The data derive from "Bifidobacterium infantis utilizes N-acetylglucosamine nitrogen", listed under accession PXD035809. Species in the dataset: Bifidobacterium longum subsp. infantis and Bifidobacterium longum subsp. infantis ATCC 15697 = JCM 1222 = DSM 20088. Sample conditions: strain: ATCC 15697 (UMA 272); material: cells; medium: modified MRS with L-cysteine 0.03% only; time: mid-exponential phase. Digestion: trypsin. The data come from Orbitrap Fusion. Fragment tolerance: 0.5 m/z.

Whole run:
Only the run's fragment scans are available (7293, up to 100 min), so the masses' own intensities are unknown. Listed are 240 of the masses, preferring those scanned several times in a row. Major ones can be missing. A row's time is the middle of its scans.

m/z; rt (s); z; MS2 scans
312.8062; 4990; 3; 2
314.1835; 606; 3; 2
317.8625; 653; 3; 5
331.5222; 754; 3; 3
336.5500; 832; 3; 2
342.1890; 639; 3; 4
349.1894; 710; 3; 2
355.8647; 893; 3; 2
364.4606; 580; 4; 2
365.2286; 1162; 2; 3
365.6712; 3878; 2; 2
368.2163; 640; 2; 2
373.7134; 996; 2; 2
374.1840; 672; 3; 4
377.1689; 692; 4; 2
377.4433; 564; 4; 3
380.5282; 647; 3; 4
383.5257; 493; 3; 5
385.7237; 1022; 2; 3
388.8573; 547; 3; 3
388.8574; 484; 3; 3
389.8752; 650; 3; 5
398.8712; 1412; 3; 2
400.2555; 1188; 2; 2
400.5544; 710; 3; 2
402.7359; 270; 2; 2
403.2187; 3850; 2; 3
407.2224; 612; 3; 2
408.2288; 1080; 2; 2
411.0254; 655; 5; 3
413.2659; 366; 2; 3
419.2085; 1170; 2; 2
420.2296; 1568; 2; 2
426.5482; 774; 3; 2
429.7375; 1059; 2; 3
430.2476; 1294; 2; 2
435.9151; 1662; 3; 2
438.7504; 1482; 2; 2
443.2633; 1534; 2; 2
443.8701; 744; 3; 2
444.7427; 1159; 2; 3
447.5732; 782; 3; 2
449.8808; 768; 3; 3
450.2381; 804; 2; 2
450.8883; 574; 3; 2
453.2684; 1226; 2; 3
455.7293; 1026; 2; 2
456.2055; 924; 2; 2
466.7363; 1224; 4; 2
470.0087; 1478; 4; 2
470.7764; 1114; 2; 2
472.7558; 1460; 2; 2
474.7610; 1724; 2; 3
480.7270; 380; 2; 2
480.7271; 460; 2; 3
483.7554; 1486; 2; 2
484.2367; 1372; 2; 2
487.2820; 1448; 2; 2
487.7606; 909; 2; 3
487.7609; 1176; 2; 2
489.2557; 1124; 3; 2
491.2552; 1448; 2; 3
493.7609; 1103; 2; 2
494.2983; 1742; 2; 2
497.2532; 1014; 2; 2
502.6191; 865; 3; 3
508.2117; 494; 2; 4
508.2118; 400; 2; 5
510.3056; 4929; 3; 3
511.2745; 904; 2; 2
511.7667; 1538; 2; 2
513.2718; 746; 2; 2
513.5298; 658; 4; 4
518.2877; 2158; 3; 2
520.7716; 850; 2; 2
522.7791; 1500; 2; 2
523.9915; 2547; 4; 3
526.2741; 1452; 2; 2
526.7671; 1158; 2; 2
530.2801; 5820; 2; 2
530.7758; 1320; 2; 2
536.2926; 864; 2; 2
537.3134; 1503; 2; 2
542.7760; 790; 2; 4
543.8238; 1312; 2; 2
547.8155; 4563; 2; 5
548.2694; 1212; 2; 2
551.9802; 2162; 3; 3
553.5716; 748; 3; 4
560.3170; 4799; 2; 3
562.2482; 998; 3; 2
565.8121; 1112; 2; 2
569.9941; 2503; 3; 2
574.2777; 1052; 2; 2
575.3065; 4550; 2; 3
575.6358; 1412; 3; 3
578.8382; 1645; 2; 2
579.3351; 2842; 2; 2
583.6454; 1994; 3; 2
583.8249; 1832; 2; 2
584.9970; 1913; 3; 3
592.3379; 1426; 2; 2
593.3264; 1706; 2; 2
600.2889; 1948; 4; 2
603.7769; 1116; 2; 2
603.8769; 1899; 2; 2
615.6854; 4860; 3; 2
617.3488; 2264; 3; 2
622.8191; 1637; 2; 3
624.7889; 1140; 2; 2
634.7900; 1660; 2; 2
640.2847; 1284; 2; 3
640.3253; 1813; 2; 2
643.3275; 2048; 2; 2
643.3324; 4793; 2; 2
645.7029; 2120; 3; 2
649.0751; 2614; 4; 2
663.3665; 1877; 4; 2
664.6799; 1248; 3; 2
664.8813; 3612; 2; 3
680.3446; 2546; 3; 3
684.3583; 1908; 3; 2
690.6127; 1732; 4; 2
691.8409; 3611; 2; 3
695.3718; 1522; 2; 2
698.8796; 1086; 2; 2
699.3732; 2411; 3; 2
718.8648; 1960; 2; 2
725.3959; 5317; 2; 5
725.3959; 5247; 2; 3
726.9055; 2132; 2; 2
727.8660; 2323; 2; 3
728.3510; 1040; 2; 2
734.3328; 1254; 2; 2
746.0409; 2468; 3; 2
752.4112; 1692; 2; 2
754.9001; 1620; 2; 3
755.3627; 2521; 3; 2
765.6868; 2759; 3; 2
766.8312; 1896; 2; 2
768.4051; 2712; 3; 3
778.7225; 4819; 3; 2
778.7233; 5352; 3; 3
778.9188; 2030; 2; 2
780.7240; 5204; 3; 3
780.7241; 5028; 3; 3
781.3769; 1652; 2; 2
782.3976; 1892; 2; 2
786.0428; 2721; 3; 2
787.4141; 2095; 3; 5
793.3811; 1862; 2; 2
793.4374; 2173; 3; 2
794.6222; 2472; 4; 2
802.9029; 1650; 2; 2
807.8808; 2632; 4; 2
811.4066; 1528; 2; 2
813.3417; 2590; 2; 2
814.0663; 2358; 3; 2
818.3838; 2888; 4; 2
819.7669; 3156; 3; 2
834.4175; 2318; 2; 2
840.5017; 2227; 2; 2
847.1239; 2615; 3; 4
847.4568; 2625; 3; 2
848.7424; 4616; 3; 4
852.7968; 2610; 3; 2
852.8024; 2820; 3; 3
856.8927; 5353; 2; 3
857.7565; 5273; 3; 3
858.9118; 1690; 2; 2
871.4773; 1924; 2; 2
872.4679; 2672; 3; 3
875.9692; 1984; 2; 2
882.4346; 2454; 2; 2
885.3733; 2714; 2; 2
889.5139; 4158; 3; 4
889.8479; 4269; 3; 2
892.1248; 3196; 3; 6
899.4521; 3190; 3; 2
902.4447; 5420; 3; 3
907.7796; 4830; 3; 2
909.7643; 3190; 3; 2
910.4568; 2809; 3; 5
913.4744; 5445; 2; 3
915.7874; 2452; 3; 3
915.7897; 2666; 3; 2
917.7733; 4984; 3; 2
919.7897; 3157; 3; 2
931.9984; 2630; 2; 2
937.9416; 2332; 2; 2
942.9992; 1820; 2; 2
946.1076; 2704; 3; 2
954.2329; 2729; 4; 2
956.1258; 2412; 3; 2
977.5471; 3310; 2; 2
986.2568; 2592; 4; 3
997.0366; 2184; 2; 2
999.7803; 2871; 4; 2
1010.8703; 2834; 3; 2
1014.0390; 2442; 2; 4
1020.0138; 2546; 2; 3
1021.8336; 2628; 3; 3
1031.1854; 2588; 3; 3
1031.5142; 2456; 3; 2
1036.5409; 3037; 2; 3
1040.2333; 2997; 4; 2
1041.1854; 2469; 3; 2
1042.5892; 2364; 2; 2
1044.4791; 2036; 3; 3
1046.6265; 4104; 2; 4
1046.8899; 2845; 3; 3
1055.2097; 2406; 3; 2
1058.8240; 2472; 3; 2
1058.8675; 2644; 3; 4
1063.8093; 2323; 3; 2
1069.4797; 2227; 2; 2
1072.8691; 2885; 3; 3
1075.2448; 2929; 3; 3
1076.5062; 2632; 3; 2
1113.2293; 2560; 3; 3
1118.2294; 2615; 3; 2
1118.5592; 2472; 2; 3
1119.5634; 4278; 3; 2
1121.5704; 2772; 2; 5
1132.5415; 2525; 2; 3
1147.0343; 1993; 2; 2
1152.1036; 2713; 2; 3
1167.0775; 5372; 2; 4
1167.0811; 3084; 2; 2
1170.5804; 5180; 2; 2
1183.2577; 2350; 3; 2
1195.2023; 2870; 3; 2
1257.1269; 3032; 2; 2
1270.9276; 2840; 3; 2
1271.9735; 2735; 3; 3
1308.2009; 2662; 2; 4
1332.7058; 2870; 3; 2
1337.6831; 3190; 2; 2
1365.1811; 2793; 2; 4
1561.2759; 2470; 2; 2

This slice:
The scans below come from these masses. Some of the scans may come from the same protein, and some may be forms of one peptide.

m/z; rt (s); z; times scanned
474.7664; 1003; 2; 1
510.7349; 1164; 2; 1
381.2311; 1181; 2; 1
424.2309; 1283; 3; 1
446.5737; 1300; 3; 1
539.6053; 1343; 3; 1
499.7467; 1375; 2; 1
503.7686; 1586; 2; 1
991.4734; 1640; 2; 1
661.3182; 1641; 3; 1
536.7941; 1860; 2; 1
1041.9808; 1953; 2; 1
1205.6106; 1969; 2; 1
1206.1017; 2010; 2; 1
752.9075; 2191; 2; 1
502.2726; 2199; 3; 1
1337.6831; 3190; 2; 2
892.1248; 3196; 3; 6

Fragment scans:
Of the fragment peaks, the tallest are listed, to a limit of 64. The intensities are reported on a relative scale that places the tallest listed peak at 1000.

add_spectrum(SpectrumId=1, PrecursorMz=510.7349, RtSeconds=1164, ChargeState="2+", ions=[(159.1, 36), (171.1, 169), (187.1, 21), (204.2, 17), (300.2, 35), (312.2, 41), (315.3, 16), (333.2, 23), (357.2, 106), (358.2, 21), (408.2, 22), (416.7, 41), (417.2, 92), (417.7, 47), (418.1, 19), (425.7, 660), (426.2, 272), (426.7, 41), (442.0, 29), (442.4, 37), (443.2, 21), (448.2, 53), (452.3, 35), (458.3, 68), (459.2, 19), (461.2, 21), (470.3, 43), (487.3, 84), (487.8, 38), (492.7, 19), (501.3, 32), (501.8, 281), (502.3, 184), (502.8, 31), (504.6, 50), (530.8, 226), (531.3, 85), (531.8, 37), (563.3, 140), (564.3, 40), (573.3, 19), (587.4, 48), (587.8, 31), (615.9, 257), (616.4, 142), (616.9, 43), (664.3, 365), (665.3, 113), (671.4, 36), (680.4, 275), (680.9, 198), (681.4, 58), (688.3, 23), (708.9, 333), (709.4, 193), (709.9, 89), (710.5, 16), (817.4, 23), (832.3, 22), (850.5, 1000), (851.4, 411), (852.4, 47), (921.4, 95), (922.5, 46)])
Fragment matches: 204.2 is y2 +GK; 333.2 is y3 +E; 448.2 is y4 +D; 563.3 is y5 +D; 664.3 is y6 +T; 850.5 is y7 +W; 425.7 is y7^2; 921.4 is y8 +A; 171.1 is b2 +VA; 357.2 is b3 +W; 458.3 is b4 +T; 573.3 is b5 +D; 688.3 is b6 +D; 817.4 is b7 +E; 187.1 is y2-NH3; 832.3 is y7-H2O; 501.8 is precursor-H2O^2; 159.1 is imm. W; 358.2 is b3 iso1; 459.2 is b4 iso1; 564.3 is y5 iso1; 665.3 is y6 iso1; 851.4 is y7 iso1; 922.5 is y8 iso1
Likeliest peptide: VAWTDDEGK
Confidence: secure
Could also be: n/a
Source protein: Glutamate dehydrogenase (Blon_0011, B7GSG9)

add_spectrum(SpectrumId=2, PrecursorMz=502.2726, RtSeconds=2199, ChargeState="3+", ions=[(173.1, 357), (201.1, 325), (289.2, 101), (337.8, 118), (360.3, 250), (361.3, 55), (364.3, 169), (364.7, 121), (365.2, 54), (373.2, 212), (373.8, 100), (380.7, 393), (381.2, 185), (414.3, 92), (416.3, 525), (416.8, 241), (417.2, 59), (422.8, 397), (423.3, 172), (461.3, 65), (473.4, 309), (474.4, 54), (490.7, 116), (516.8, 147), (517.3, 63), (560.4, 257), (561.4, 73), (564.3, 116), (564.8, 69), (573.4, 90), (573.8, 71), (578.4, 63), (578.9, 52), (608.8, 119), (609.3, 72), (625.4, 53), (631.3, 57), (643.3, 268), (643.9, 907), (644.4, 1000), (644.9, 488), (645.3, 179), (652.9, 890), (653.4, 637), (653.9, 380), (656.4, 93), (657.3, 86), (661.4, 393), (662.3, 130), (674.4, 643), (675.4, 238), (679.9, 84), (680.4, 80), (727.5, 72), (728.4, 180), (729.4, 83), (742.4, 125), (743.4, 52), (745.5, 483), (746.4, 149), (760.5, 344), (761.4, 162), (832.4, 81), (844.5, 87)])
Fragment matches: 289.2 is y3 +AAK; 360.3 is y4 +A; 473.4 is y5 +L; 560.4 is y6 +S; 674.4 is y7 +N; 337.8 is y7^2; 745.5 is y8 +A; 373.2 is y8^2; 844.5 is y9 +V; 422.8 is y9^2; 652.9 is y13^2; 201.1 is b2 +SI; 461.3 is b4 +ME; 661.4 is b6 +SI; 760.5 is b7 +V; 380.7 is b7^2; 416.3 is b8^2 +A; 516.8 is b10^2 +NS; 573.4 is b11^2 +L; 608.8 is b12^2 +A; 644.4 is b13^2 +A; 679.9 is b14^2 +A; 656.4 is y7-H2O; 727.5 is y8-H2O; 728.4 is y8-NH3; 364.3 is y8-H2O^2; 578.4 is y12-H2O^2; 643.3 is b6-H2O; 742.4 is b7-H2O; 564.3 is b11-H2O^2; 173.1 is a2; 361.3 is y4 iso1; 474.4 is y5 iso1; 561.4 is y6 iso1; 662.3 is b6 iso1; 675.4 is y7 iso1; 729.4 is y8-NH3 iso1; 743.4 is b7-H2O iso1; 746.4 is y8 iso1; 761.4 is b7 iso1
Likeliest peptide: SIMESIVANSLAAAK
Confidence: secure
Could also be: n/a
Source protein: Glutamate dehydrogenase (Blon_0011, B7GSG9)

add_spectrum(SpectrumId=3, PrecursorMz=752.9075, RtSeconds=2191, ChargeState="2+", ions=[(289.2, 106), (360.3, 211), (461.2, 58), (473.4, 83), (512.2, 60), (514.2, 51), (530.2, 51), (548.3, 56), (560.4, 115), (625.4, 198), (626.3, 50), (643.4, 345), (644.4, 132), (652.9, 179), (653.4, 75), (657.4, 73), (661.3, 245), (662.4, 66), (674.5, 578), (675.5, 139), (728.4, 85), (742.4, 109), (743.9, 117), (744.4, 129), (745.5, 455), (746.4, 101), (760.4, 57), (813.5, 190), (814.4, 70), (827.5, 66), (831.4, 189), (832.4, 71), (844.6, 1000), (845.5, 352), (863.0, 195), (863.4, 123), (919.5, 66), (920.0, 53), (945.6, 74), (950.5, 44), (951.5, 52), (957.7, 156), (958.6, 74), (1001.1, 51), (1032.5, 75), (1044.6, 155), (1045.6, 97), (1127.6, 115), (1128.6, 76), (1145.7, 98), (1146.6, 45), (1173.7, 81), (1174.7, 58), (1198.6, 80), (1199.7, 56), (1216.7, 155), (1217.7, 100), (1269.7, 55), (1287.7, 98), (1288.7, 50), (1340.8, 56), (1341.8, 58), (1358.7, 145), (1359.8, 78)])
Same neutral mass as scan 2, at another charge and at about the same time. Shared peaks include scan 2's y3, y4, y5, y6, y7, y8, y9 and y13^2.
Fragment matches: 289.2 is y3 +AAK; 360.3 is y4 +A; 473.4 is y5 +L; 560.4 is y6 +S; 674.5 is y7 +N; 745.5 is y8 +A; 844.6 is y9 +V; 957.7 is y10 +I; 1044.6 is y11 +S; 1173.7 is y12 +E; 652.9 is y13^2 +M; 461.2 is b4; 548.3 is b5 +S; 661.3 is b6 +I; 760.4 is b7 +V; 831.4 is b8 +A; 945.6 is b9 +N; 1032.5 is b10 +S; 1145.7 is b11 +L; 1216.7 is b12 +A; 1287.7 is b13 +A; 1358.7 is b14 +A; 657.4 is y7-NH3; 728.4 is y8-NH3; 827.5 is y9-NH3; 530.2 is b5-H2O; 643.4 is b6-H2O; 742.4 is b7-H2O; 813.5 is b8-H2O; 1127.6 is b11-H2O; 1198.6 is b12-H2O; 1269.7 is b13-H2O; 1340.8 is b14-H2O; 1341.8 is b14-NH3; 743.9 is precursor-H2O^2; 644.4 is b6-H2O iso1; 662.4 is b6 iso1; 675.5 is y7 iso1; 746.4 is y8 iso1; 814.4 is b8-H2O iso1; 832.4 is b8 iso1; 845.5 is y9 iso1; 958.6 is y10 iso1; 1045.6 is y11 iso1; 1146.6 is b11 iso1; 1174.7 is y12 iso1; 1217.7 is b12 iso1; 1288.7 is b13 iso1; 1359.8 is b14 iso1
Likeliest peptide: SIMESIVANSLAAAK
Confidence: secure
Could also be: n/a
Source protein: Glutamate dehydrogenase (Blon_0011, B7GSG9)

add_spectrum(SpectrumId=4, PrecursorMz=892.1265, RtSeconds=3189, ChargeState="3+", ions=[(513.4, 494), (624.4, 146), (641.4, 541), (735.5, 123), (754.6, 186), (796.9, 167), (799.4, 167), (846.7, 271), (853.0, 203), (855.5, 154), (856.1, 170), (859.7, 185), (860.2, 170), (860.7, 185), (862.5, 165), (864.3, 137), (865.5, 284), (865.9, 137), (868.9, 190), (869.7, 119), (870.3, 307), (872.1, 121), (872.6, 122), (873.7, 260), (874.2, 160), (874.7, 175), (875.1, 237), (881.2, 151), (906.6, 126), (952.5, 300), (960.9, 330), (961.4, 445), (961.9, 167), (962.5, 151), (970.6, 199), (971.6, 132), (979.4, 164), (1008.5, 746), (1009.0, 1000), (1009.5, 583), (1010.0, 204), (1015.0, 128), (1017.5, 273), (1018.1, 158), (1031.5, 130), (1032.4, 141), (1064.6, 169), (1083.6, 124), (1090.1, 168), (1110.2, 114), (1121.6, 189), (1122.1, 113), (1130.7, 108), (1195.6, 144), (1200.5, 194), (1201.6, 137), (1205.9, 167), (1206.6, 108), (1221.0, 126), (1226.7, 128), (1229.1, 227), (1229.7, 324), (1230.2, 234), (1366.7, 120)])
Fragment matches: 513.4 is y5; 641.4 is y6 +Q; 754.6 is y7 +L; 855.5 is y8 +T; 970.6 is y9 +D; 1083.6 is y10 +L; 1200.5 is b11; 853.0 is b15^2; 961.4 is b17^2 +DT; 1229.1 is b22^2; 624.4 is y6-NH3; 1008.5 is b18-H2O^2; 1017.5 is b18^2 or y18^2; 971.6 is y9 iso1; 1201.6 is b11 iso1
Likeliest peptide: DGDQPEFLQAVYEVLDTLQPVVAK
Confidence: probable
Could also be: n/a
Source protein: Glutamate dehydrogenase (Blon_0011, B7GSG9)

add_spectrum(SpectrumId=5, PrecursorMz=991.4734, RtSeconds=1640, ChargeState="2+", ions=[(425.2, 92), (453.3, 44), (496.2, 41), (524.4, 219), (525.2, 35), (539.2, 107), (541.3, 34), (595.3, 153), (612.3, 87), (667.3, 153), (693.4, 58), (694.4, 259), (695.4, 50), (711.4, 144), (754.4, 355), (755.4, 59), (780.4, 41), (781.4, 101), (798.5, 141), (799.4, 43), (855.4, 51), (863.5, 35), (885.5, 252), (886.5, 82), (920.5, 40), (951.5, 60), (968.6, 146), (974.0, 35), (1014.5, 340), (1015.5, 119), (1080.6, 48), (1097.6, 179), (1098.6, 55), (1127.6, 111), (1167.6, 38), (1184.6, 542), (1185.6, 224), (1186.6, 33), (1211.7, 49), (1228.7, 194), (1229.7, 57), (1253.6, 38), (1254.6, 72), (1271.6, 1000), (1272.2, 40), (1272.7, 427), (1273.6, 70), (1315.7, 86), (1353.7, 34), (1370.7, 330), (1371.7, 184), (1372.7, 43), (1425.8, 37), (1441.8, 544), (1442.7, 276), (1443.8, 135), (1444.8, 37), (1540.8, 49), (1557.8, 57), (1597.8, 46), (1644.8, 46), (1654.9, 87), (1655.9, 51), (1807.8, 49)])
Fragment matches: 539.2 is y4; 667.3 is y5 +Q; 754.4 is y6 +S; 885.5 is y7 +M; 1014.5 is y8 +E; 1127.6 is y9 +L; 1184.6 is y10 +G; 1271.6 is y11 +S; 1370.7 is y12 +V; 1441.8 is y13 +A; 1597.8 is y15 +GV; 1654.9 is y16 +G; 863.5 is y17^2 +A; 920.5 is y18^2 +N; 541.3 is b7; 612.3 is b8 +A; 711.4 is b9 +V; 798.5 is b10 +S; 855.4 is b11 +G; 968.6 is b12 +L; 1097.6 is b13 +E; 1228.7 is b14 +M; 1315.7 is b15 +S; 1557.8 is b17 +QN; 1644.8 is b18 +S; 1807.8 is b19 +Y; 1167.6 is y10-NH3; 1253.6 is y11-H2O; 1254.6 is y11-NH3; 1353.7 is y12-NH3; 524.4 is b7-NH3; 595.3 is b8-NH3; 693.4 is b9-H2O; 694.4 is b9-NH3; 780.4 is b10-H2O; 781.4 is b10-NH3; 951.5 is b12-NH3; 1080.6 is b13-NH3; 1211.7 is b14-NH3; 1425.8 is b16-H2O; 425.2 is y3 or b6-NH3; 525.2 is b7-NH3 iso1; 695.4 is b9-NH3 iso1; 755.4 is y6 iso1; 886.5 is y7 iso1; 1015.5 is y8 iso1; 1098.6 is b13 iso1; 1185.6 is y10 iso1; 1229.7 is b14 iso1; 1371.7 is y12 iso1; 1442.7 is y13 iso1; 1655.9 is y16 iso1
Likeliest peptide: AANAGGVAVSGLEMSQNSYR
Confidence: secure
Could also be: n/a
Source protein: Glutamate dehydrogenase (Blon_0011, B7GSG9)

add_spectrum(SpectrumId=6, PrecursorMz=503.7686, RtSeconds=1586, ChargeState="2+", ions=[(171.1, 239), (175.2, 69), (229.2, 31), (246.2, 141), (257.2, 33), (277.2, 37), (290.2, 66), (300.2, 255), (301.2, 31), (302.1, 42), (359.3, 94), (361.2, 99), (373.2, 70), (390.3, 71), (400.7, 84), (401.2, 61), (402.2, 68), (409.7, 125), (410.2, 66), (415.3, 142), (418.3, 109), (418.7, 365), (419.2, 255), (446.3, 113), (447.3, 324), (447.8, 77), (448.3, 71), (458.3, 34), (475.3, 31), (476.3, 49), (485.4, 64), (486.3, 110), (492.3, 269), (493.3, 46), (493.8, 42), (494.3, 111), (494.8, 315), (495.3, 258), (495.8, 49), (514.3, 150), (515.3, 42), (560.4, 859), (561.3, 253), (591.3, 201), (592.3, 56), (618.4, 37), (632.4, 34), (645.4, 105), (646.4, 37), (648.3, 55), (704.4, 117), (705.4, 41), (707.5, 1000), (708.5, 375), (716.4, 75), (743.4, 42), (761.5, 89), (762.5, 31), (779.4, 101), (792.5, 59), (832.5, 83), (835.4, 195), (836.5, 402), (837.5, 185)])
Fragment matches: 175.2 is y1 +R; 246.2 is y2 +A; 359.3 is y3 +L; 446.3 is y4 +S; 560.4 is y6 +GG; 707.5 is y7 +F; 836.5 is y8 +E; 418.7 is y8^2; 475.3 is y9^2 +L; 171.1 is b2 +GL; 300.2 is b3 +E; 447.3 is b4 +F; 561.3 is b6 +GG; 648.3 is b7 +S; 761.5 is b8 +L; 832.5 is b9 +A; 229.2 is y2-NH3; 485.4 is y5-H2O; 743.4 is b8-H2O; 419.2 is a4; 476.3 is a5; 486.3 is y5-NH3 or b5-H2O; 494.8 is precursor-H2O^2; 708.5 is y7 iso1; 762.5 is b8 iso1; 837.5 is y8 iso1
Likeliest peptide: GLEFGGSLAR
Confidence: secure
Could also be: n/a
Source protein: Glutamate dehydrogenase (Blon_0011, B7GSG9)

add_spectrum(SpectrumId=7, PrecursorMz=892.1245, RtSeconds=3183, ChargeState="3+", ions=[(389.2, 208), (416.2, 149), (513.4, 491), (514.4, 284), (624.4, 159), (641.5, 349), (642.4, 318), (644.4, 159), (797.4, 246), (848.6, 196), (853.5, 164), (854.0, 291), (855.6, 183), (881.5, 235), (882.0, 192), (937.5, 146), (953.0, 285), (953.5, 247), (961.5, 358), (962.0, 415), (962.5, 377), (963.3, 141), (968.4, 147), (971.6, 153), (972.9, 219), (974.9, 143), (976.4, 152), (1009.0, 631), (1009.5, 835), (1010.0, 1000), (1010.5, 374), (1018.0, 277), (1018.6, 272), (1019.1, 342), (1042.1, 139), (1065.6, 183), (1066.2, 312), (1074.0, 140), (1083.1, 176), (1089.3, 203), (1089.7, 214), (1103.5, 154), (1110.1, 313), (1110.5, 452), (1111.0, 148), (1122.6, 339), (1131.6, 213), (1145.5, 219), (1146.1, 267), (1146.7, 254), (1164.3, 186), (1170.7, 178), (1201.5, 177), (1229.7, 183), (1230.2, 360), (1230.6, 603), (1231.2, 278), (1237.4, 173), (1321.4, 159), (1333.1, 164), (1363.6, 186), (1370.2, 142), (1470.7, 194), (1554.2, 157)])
Same precursor as scan 4 and at about the same time. Recurring here: that scan's y5, y6 and y8.
Fragment matches: 513.4 is y5; 641.5 is y6 +Q; 855.6 is y8 +TL; 416.2 is b4; 1363.6 is b12; 1170.7 is b21-H2O^2; 624.4 is y6-NH3 or b6-H2O
Likeliest peptide: DGDQPEFLQAVYEVLDTLQPVVAK
Confidence: probable
Could also be: n/a
Source protein: Glutamate dehydrogenase (Blon_0011, B7GSG9)

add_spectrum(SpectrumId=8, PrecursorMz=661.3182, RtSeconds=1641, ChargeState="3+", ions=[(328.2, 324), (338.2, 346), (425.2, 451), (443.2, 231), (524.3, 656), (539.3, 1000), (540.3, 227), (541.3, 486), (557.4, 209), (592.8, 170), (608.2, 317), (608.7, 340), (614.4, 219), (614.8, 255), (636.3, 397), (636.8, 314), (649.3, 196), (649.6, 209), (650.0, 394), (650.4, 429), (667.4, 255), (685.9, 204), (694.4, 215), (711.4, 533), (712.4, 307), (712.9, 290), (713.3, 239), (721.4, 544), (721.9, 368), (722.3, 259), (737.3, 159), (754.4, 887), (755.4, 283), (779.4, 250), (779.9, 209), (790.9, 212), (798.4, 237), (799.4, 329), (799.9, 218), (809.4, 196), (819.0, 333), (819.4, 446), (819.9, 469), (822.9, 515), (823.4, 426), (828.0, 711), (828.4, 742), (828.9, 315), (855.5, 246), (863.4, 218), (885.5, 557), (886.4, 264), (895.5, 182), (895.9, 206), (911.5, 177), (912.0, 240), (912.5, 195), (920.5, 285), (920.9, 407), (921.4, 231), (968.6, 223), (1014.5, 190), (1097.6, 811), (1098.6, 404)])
The same neutral mass as scan 5, at another charge and at about the same time. Recurring here: that scan's b13, y4, y5, y6, y7, y8, y17^2 and y18^2.
Fragment matches: 338.2 is y2 +YR; 425.2 is y3 +S; 539.3 is y4 +N; 667.4 is y5 +Q; 754.4 is y6 +S; 885.5 is y7 +M; 443.2 is y7^2; 1014.5 is y8 +E; 592.8 is y10^2 +GL; 636.3 is y11^2 +S; 685.9 is y12^2 +V; 721.4 is y13^2 +A; 799.4 is y15^2 +GV; 828.0 is y16^2 +G; 863.4 is y17^2 +A; 920.9 is y18^2 +N; 328.2 is b4; 541.3 is b7 +GGV; 711.4 is b9 +AV; 798.4 is b10 +S; 855.5 is b11 +G; 968.6 is b12 +L; 1097.6 is b13 +E; 614.8 is b14^2 +M; 779.4 is b17^2 +SQN; 822.9 is b18^2 +S; 737.3 is y6-NH3; 911.5 is y18-H2O^2; 694.4 is b9-NH3; 895.5 is b19-H2O^2; 649.3 is y5-H2O or b15-H2O^2; 540.3 is y4 iso1; 712.4 is b9 iso1; 755.4 is y6 iso1; 886.4 is y7 iso1; 1098.6 is b13 iso1
Likeliest peptide: AANAGGVAVSGLEMSQNSYR
Confidence: secure
Could also be: n/a
Source protein: Glutamate dehydrogenase (Blon_0011, B7GSG9)

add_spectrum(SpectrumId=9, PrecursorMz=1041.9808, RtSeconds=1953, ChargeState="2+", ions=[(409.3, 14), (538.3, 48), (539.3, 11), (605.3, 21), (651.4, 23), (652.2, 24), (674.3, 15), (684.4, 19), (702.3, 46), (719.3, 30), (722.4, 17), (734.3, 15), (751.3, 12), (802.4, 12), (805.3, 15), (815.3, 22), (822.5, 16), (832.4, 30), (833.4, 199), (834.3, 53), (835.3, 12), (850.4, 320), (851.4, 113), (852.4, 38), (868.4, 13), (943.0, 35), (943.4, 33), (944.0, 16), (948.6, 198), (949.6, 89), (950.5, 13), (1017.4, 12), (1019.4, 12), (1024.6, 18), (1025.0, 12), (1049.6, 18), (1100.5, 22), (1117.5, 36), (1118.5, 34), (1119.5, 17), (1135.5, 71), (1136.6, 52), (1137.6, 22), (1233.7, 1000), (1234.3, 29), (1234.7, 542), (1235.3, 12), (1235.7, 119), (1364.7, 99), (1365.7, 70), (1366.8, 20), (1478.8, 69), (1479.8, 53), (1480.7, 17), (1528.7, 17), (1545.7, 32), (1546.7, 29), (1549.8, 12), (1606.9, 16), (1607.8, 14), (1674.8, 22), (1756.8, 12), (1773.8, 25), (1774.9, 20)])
Fragment matches: 409.3 is y3 +VYK; 538.3 is y4 +E; 651.4 is y5 +I; 948.6 is y8 +PEA; 1233.7 is y11 +PST; 1364.7 is y12 +M; 1478.8 is y13 +N; 943.0 is y17^2; 605.3 is b6; 719.3 is b7 +N; 850.4 is b8 +M; 1135.5 is b11 +PST; 1545.7 is b15; 1674.8 is b16 +E; 1773.8 is b17 +V; 702.3 is b7-NH3; 832.4 is b8-H2O; 833.4 is b8-NH3; 1117.5 is b11-H2O; 539.3 is y4 iso1; 834.3 is b8-NH3 iso1; 949.6 is y8 iso1; 1365.7 is y12 iso1; 1479.8 is y13 iso1; 1546.7 is b15 iso1; 1774.9 is b17 iso1
Likeliest peptide: VVC[+45.9877]EGANMPSTPEAIEVYK
Confidence: probable
Could also be: n/a
Source protein: Glutamate dehydrogenase (Blon_0011, B7GSG9)

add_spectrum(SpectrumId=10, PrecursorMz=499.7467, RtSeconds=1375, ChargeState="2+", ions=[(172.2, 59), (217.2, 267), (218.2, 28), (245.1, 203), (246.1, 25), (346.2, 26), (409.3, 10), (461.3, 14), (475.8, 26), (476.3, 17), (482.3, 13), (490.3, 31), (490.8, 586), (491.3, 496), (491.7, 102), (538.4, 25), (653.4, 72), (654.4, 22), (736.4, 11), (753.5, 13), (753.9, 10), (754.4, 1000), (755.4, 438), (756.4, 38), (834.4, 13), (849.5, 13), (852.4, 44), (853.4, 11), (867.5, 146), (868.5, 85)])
Fragment matches: 409.3 is y3 +YVK; 538.4 is y4 +E; 653.4 is y5 +D; 754.4 is y6 +T; 867.5 is y7 +L; 245.1 is b2 +ML; 346.2 is b3 +T; 461.3 is b4 +D; 852.4 is b7 +EYV; 736.4 is y6-H2O; 849.5 is y7-H2O; 834.4 is b7-H2O; 217.2 is a2; 490.8 is precursor-H2O^2; 654.4 is y5 iso1; 755.4 is y6 iso1; 853.4 is b7 iso1; 868.5 is y7 iso1
Likeliest peptide: MLTDEYVK
Confidence: secure
Could also be: n/a
Source protein: Glutamate dehydrogenase (Blon_0011, B7GSG9)

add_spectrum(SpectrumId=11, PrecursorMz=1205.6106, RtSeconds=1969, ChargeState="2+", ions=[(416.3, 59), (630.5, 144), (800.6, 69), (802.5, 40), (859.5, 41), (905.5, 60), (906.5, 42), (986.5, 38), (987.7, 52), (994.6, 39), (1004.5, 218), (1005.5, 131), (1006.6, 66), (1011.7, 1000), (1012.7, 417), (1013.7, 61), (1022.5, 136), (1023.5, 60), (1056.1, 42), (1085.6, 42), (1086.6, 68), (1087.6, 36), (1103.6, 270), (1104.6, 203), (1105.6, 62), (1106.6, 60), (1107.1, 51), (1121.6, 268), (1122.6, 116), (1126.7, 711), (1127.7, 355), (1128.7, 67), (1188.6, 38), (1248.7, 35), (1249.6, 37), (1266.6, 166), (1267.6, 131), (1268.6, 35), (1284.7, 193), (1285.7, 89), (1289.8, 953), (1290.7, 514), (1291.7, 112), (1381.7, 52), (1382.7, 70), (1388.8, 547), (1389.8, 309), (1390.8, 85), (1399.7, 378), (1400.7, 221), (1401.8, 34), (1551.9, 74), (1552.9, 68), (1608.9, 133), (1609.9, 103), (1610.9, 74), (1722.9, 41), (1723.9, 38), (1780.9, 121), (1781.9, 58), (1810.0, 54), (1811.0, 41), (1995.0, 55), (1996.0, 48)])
Fragment matches: 416.3 is y4; 630.5 is y6 +DV; 800.6 is y8 +GI; 1011.7 is y10 +PN; 1126.7 is y11 +D; 1289.8 is y12 +Y; 1388.8 is y13 +V; 1551.9 is y14 +Y; 1608.9 is y15 +G; 1722.9 is y16 +N; 1810.0 is y17 +S; 905.5 is y17^2; 1056.1 is y20^2 +VSD; 802.5 is b8; 859.5 is b9 +G; 1022.5 is b10 +Y; 1121.6 is b11 +V; 1284.7 is b12 +Y; 1399.7 is b13 +D; 1780.9 is b17; 1004.5 is b10-H2O; 1103.6 is b11-H2O; 1266.6 is b12-H2O; 1381.7 is b13-H2O; 1382.7 is b13-NH3; 1012.7 is y10 iso1; 1023.5 is b10 iso1; 1122.6 is b11 iso1; 1127.7 is y11 iso1; 1285.7 is b12 iso1; 1290.7 is y12 iso1; 1389.8 is y13 iso1; 1400.7 is b13 iso1; 1552.9 is y14 iso1; 1609.9 is y15 iso1; 1723.9 is y16 iso1; 1781.9 is b17 iso1; 1811.0 is y17 iso1
Likeliest peptide: VVTVSDSNGYVYDPNGIDVAVVK
Confidence: secure
Could also be: n/a
Source protein: Glutamate dehydrogenase (Blon_0011, B7GSG9)

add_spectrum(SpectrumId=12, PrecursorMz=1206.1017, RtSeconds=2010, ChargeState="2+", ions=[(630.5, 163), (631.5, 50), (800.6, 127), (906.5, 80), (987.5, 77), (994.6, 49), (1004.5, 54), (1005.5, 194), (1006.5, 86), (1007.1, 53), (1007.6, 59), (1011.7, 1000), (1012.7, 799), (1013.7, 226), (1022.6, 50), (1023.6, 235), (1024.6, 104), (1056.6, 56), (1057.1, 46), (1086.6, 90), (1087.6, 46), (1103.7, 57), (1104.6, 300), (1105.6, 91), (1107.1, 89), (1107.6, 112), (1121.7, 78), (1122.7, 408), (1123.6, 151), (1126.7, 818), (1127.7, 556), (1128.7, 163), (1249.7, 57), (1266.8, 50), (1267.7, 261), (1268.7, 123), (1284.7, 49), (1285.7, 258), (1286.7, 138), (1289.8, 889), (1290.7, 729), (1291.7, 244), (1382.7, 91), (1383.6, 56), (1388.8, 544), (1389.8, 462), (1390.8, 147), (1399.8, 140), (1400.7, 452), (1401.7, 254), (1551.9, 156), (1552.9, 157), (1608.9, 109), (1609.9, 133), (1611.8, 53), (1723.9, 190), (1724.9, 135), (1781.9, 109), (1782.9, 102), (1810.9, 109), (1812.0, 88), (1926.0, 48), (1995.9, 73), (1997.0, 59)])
Compared with scan 11, the neutral mass is about 0.98 Da heavier. Shared peaks include that scan's y8, y10, y11, y12, y13, y14, y15 and y20^2.
Fragment matches: 630.5 is y6; 800.6 is y8 +GI; 1011.7 is y10 +PN; 1126.7 is y11 +D; 1289.8 is y12 +Y; 1388.8 is y13 +V; 1551.9 is y14 +Y; 1608.9 is y15 +G; 1723.9 is y16 +N(+0.98); 1810.9 is y17 +S; 1926.0 is y18 +D; 1007.1 is y19^2 +S; 1056.6 is y20^2 +V; 1107.1 is y21^2 +T; 1023.6 is b10; 1122.7 is b11 +V; 1285.7 is b12 +Y; 1400.7 is b13 +D; 1611.8 is b15 +PN; 1781.9 is b17 +GI; 994.6 is y10-NH3; 1005.5 is b10-H2O; 1104.6 is b11-H2O; 1267.7 is b12-H2O; 1382.7 is b13-H2O; 631.5 is y6 iso1; 1012.7 is y10 iso1; 1024.6 is b10 iso1; 1123.6 is b11 iso1; 1127.7 is y11 iso1; 1286.7 is b12 iso1; 1290.7 is y12 iso1; 1389.8 is y13 iso1; 1401.7 is b13 iso1; 1552.9 is y14 iso1; 1609.9 is y15 iso1; 1724.9 is y16 iso1; 1782.9 is b17 iso1; 1812.0 is y17 iso1
Likeliest peptide: VVTVSDSN(+0.98)GYVYDPNGIDVAVVK
Confidence: favoured
Could also be: n/a
Source protein: Glutamate dehydrogenase (Blon_0011, B7GSG9), if the peptide is right

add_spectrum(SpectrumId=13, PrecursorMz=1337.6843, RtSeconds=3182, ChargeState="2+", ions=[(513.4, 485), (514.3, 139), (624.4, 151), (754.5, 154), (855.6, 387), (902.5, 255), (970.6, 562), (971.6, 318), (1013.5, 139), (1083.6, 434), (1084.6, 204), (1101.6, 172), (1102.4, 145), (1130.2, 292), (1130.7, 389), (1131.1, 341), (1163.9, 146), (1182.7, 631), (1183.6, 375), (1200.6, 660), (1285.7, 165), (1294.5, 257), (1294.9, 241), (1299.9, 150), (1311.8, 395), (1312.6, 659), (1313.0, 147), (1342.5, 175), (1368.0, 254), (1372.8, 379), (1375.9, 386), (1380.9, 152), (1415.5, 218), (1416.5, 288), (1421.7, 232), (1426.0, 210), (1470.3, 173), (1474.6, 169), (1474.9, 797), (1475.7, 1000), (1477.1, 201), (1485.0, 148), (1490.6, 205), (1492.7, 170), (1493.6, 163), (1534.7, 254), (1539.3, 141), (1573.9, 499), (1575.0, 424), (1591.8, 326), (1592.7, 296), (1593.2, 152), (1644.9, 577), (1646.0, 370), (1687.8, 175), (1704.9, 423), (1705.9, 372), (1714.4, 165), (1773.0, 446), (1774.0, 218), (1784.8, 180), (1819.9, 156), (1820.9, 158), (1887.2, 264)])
Same neutral mass as scan 4, in a different charge state and at about the same time. Shared peaks include that scan's b11, y5, y7, y8, y9 and y10.
Fragment matches: 513.4 is y5; 754.5 is y7 +LQ; 855.6 is y8 +T; 970.6 is y9 +D; 1083.6 is y10 +L; 1182.7 is y11 +V; 1311.8 is y12 +E; 1474.9 is y13 +Y; 1573.9 is y14 +V; 1644.9 is y15 +A; 1773.0 is y16 +Q; 1130.2 is y20^2; 902.5 is b8; 1101.6 is b10 +QA; 1200.6 is b11 +V; 1492.7 is b13 +YE; 1591.8 is b14 +V; 1704.9 is b15 +L; 1819.9 is b16 +D; 1294.9 is y12-NH3; 1013.5 is b9-NH3; 1475.7 is b13-NH3; 1687.8 is b15-NH3; 624.4 is b6-H2O or y6-NH3; 514.3 is y5 iso1; 971.6 is y9 iso1; 1102.4 is b10 iso1; 1183.6 is y11 iso1; 1493.6 is b13 iso1; 1575.0 is y14 iso1; 1592.7 is b14 iso1; 1646.0 is y15 iso1; 1705.9 is b15 iso1; 1774.0 is y16 iso1; 1820.9 is b16 iso1
Likeliest peptide: DGDQPEFLQAVYEVLDTLQPVVAK
Confidence: secure
Could also be: n/a
Source protein: Glutamate dehydrogenase (Blon_0011, B7GSG9)

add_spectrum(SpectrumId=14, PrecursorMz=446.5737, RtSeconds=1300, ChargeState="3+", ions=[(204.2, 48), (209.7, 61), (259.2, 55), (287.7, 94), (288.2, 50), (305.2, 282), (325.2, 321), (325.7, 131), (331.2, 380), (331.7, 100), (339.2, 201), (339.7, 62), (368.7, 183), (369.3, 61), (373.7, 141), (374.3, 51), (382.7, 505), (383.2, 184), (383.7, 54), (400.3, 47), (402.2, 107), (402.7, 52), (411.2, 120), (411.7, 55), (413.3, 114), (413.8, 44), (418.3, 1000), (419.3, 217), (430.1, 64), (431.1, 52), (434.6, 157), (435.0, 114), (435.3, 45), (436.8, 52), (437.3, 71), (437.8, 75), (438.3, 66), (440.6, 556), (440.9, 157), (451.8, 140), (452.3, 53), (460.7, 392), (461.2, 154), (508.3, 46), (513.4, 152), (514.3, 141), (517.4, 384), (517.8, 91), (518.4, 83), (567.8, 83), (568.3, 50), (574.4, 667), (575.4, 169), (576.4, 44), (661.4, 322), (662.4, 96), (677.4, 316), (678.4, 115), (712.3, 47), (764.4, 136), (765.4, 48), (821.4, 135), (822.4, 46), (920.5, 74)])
Fragment matches: 204.2 is y2 +GK; 305.2 is y3 +T; 418.3 is y4 +L; 209.7 is y4^2; 517.4 is y5 +V; 259.2 is y5^2; 574.4 is y6 +G; 287.7 is y6^2; 661.4 is y7 +S; 331.2 is y7^2; 677.4 is b5; 339.2 is b5^2; 764.4 is b6 +S; 382.7 is b6^2; 821.4 is b7 +G; 411.2 is b7^2; 920.5 is b8 +V; 460.7 is b8^2; 567.8 is b10^2 +LT; 400.3 is y4-H2O; 373.7 is b6-H2O^2; 402.2 is b7-H2O^2; 451.8 is b8-H2O^2; 508.3 is b9-H2O^2; 440.6 is precursor-H2O^3; 419.3 is y4 iso1; 575.4 is y6 iso1; 662.4 is y7 iso1; 678.4 is b5 iso1; 765.4 is b6 iso1; 822.4 is b7 iso1
Likeliest peptide: IRDEYSGVLTGK
Confidence: secure
Could also be: n/a
Source protein: Glutamate dehydrogenase (Blon_0011, B7GSG9)

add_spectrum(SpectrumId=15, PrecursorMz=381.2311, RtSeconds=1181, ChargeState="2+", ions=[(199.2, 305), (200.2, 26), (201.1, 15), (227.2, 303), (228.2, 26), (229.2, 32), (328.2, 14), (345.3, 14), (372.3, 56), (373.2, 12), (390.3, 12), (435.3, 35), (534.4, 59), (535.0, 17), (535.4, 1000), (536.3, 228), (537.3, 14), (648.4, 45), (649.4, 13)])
Fragment matches: 535.4 is y5; 648.4 is y6 +L; 227.2 is b2 +LL; 390.3 is b3 +Y; 199.2 is a2; 536.3 is y5 iso1; 649.4 is y6 iso1
Likeliest peptide: LLYGPAK
Confidence: secure
Could also be: n/a
Source protein: Glutamate dehydrogenase (Blon_0011, B7GSG9)

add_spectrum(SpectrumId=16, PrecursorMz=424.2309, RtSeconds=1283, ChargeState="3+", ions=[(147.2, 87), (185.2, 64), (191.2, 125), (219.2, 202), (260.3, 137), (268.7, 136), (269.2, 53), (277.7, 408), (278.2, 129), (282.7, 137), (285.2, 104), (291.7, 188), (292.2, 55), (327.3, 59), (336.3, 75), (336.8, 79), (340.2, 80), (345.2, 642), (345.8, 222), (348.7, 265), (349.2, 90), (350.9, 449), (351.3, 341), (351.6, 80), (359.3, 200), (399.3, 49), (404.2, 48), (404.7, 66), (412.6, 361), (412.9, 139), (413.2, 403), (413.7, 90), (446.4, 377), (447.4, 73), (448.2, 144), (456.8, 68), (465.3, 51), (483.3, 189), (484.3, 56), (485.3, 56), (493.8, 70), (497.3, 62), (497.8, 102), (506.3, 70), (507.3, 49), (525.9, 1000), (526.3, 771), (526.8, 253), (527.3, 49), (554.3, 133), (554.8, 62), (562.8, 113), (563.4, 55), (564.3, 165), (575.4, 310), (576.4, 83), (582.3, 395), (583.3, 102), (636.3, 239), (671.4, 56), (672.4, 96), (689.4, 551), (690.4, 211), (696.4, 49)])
Fragment matches: 147.2 is y1 +K; 260.3 is y2 +I; 359.3 is y3 +V; 446.4 is y4 +S; 575.4 is y5 +E; 689.4 is y6 +N; 345.2 is y6^2; 493.8 is y9^2 +PTV; 285.2 is b2 +FH; 483.3 is b4 +PT; 582.3 is b5 +V; 291.7 is b5^2; 696.4 is b6 +N; 348.7 is b6^2; 413.2 is b7^2 +E; 456.8 is b8^2 +S; 506.3 is b9^2 +V; 671.4 is y6-H2O; 672.4 is y6-NH3; 336.3 is y6-H2O^2; 465.3 is b4-H2O; 564.3 is b5-H2O; 282.7 is b5-H2O^2; 447.4 is y4 iso1; 484.3 is b4 iso1; 576.4 is y5 iso1; 583.3 is b5 iso1; 690.4 is y6 iso1
Likeliest peptide: FHPTVNESVIK
Confidence: secure
Could also be: n/a
Source protein: Glutamate dehydrogenase (Blon_0011, B7GSG9)

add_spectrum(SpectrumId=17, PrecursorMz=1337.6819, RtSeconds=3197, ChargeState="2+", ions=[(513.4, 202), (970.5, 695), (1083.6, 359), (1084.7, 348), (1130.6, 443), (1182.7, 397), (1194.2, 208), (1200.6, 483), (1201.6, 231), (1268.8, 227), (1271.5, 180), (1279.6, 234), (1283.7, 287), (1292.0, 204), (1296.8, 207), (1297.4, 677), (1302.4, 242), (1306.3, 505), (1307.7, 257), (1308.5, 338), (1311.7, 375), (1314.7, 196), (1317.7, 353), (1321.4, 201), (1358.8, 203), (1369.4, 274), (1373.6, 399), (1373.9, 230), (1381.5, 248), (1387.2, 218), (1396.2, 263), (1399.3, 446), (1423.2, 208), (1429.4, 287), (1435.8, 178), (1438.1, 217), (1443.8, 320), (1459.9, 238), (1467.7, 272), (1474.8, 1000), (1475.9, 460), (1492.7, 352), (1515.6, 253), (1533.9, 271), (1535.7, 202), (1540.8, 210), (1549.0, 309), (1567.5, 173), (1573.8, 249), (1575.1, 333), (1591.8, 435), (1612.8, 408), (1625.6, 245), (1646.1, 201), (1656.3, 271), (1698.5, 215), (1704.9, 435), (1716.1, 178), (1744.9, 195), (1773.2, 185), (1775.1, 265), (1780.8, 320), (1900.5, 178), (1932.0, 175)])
The same precursor as scan 13 and at about the same time. Recurring here: scan 13's b14, b15, y5, y9, y10, y11, y12 and y13.
Fragment matches: 513.4 is y5; 970.5 is y9; 1083.6 is y10 +L; 1182.7 is y11 +V; 1311.7 is y12 +E; 1474.8 is y13 +Y; 1194.2 is y21^2; 1200.6 is b11; 1492.7 is b13 +YE; 1591.8 is b14 +V; 1704.9 is b15 +L; 1573.8 is y14 or b14-H2O; 1201.6 is b11 iso1; 1475.9 is y13 iso1
Likeliest peptide: DGDQPEFLQAVYEVLDTLQPVVAK
Confidence: probable
Could also be: n/a
Source protein: Glutamate dehydrogenase (Blon_0011, B7GSG9)

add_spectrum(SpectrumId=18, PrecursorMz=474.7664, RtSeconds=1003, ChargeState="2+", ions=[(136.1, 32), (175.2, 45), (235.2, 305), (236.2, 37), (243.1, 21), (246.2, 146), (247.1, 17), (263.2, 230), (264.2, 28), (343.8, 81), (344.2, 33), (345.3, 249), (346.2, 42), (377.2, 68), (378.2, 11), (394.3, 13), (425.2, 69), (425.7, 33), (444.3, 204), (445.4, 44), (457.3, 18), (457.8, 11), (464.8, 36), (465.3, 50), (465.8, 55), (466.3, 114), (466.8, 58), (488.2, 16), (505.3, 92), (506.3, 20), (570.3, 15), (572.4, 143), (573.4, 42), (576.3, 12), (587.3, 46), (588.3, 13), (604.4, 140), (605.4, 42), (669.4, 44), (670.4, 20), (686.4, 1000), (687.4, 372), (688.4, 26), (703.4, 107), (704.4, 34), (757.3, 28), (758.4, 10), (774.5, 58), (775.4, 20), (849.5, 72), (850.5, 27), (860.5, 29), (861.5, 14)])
Fragment matches: 175.2 is y1 +R; 246.2 is y2 +A; 345.3 is y3 +V; 444.3 is y4 +V; 572.4 is y5 +Q; 686.4 is y6 +N; 343.8 is y6^2; 849.5 is y7 +Y; 425.2 is y7^2; 263.2 is b2 +VY; 377.2 is b3 +N; 505.3 is b4 +Q; 604.4 is b5 +V; 703.4 is b6 +V; 774.5 is b7 +A; 669.4 is y6-NH3; 488.2 is b4-NH3; 587.3 is b5-NH3; 757.3 is b7-NH3; 235.2 is a2; 465.8 is precursor-H2O^2; 136.1 is imm. Y; 378.2 is b3 iso1; 445.4 is y4 iso1; 506.3 is b4 iso1; 573.4 is y5 iso1; 588.3 is b5-NH3 iso1; 605.4 is b5 iso1; 670.4 is y6-NH3 iso1; 687.4 is y6 iso1; 704.4 is b6 iso1; 758.4 is b7-NH3 iso1; 775.4 is b7 iso1; 850.5 is y7 iso1
Likeliest peptide: VYNQVVAR
Confidence: secure
Could also be: n/a
Source protein: Glutamate dehydrogenase (Blon_0011, B7GSG9)

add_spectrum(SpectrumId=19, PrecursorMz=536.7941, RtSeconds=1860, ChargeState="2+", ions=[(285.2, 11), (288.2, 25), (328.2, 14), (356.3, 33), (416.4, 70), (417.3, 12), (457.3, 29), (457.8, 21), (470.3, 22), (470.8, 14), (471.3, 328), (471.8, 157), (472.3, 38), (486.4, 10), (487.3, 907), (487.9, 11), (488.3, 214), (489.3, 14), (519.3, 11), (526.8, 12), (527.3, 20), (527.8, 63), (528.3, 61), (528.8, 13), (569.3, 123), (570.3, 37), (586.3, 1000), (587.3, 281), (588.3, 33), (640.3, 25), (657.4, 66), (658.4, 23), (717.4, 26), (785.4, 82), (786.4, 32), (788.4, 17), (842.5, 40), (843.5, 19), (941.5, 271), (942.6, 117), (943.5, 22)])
Fragment matches: 288.2 is y3 +GVL; 416.4 is y4 +Q; 487.3 is y5 +A; 717.4 is y7 +MV; 285.2 is b3 +VAN; 356.3 is b4 +A; 657.4 is b7 +MVA; 785.4 is b8 +Q; 842.5 is b9 +G; 941.5 is b10 +V; 640.3 is b7-NH3; 569.3 is b6-NH3 or y6-NH3; 586.3 is y6 or b6; 527.8 is precursor-H2O^2; 417.3 is y4 iso1; 658.4 is b7 iso1; 786.4 is b8 iso1; 843.5 is b9 iso1; 942.6 is b10 iso1
Likeliest peptide: VANAMVAQGVL
Confidence: secure
Could also be: n/a
Source protein: Glutamate dehydrogenase (Blon_0011, B7GSG9)

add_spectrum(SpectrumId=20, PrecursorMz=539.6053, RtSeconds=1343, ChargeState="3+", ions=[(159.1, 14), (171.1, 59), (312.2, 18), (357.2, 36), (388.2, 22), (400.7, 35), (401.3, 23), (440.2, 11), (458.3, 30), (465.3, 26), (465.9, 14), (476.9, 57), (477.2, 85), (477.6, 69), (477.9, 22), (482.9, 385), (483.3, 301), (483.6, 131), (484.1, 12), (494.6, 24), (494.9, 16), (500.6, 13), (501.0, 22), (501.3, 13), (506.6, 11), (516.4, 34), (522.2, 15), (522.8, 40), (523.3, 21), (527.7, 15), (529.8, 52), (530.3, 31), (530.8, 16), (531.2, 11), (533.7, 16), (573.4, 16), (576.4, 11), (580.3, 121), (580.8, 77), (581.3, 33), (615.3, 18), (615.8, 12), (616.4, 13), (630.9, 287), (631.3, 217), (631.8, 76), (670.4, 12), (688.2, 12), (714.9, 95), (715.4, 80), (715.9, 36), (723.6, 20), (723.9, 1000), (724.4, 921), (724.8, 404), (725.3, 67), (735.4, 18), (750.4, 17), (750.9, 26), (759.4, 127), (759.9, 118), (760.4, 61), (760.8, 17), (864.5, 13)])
Against scan 1, this peptide measures about 596.34 Da heavier. Shared peaks include that scan's b2, b3 and b4. Shifted by that mass, divided by the ion's charge: scan 1's y7^2 to 723.9 (y12^2 here).
Fragment matches: 388.2 is y3 +VNR; 516.4 is y4 +Q; 465.3 is y8^2; 522.8 is y9^2 +D; 580.3 is y10^2 +D; 630.9 is y11^2 +T; 723.9 is y12^2 +W; 482.9 is y12^3; 759.4 is y13^2 +A; 171.1 is b2 +VA; 357.2 is b3 +W; 458.3 is b4 +T; 714.9 is y12-H2O^2; 477.2 is y12-H2O^3 or y12-NH3^3
Likeliest peptide: VAWTDDEGKVQVNR
Confidence: secure
Could also be: n/a
Source protein: Glutamate dehydrogenase (Blon_0011, B7GSG9)

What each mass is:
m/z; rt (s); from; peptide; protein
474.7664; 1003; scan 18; VYNQVVAR; Glutamate dehydrogenase (B7GSG9)
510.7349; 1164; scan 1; VAWTDDEGK; Glutamate dehydrogenase (B7GSG9)
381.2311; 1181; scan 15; LLYGPAK; Glutamate dehydrogenase (B7GSG9)
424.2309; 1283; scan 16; FHPTVNESVIK; Glutamate dehydrogenase (B7GSG9)
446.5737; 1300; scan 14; IRDEYSGVLTGK; Glutamate dehydrogenase (B7GSG9)
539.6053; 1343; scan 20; VAWTDDEGKVQVNR; Glutamate dehydrogenase (B7GSG9)
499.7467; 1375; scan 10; MLTDEYVK; Glutamate dehydrogenase (B7GSG9)
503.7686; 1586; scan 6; GLEFGGSLAR; Glutamate dehydrogenase (B7GSG9)
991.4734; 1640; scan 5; AANAGGVAVSGLEMSQNSYR; Glutamate dehydrogenase (B7GSG9)
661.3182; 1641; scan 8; AANAGGVAVSGLEMSQNSYR; Glutamate dehydrogenase (B7GSG9)
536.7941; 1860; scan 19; VANAMVAQGVL; Glutamate dehydrogenase (B7GSG9)
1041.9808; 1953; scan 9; VVC[+45.9877]EGANMPSTPEAIEVYK; Glutamate dehydrogenase (B7GSG9)
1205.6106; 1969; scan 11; VVTVSDSNGYVYDPNGIDVAVVK; Glutamate dehydrogenase (B7GSG9)
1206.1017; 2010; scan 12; VVTVSDSN(+0.98)GYVYDPNGIDVAVVK (uncertain); Glutamate dehydrogenase (B7GSG9), if the peptide is right
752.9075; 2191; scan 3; SIMESIVANSLAAAK; Glutamate dehydrogenase (B7GSG9)
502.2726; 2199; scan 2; SIMESIVANSLAAAK; Glutamate dehydrogenase (B7GSG9)
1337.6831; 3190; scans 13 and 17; DGDQPEFLQAVYEVLDTLQPVVAK; Glutamate dehydrogenase (B7GSG9)
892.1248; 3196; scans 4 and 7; DGDQPEFLQAVYEVLDTLQPVVAK; Glutamate dehydrogenase (B7GSG9)

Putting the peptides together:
- Scans 1, 2, 3, 4, 5, 6, 7, 8, 9, 10, 11, 13, 14, 15, 16, 17, 18, 19 and 20: 14 peptides of Glutamate dehydrogenase (Blon_0011, B7GSG9). These scans cover residues 1-8, 10-41, 65-78, 97-107, 186-207, 259-281, 342-360, 364-390, 404-418 and 438-448 of its 448 residues. Scan 12 may belong here too.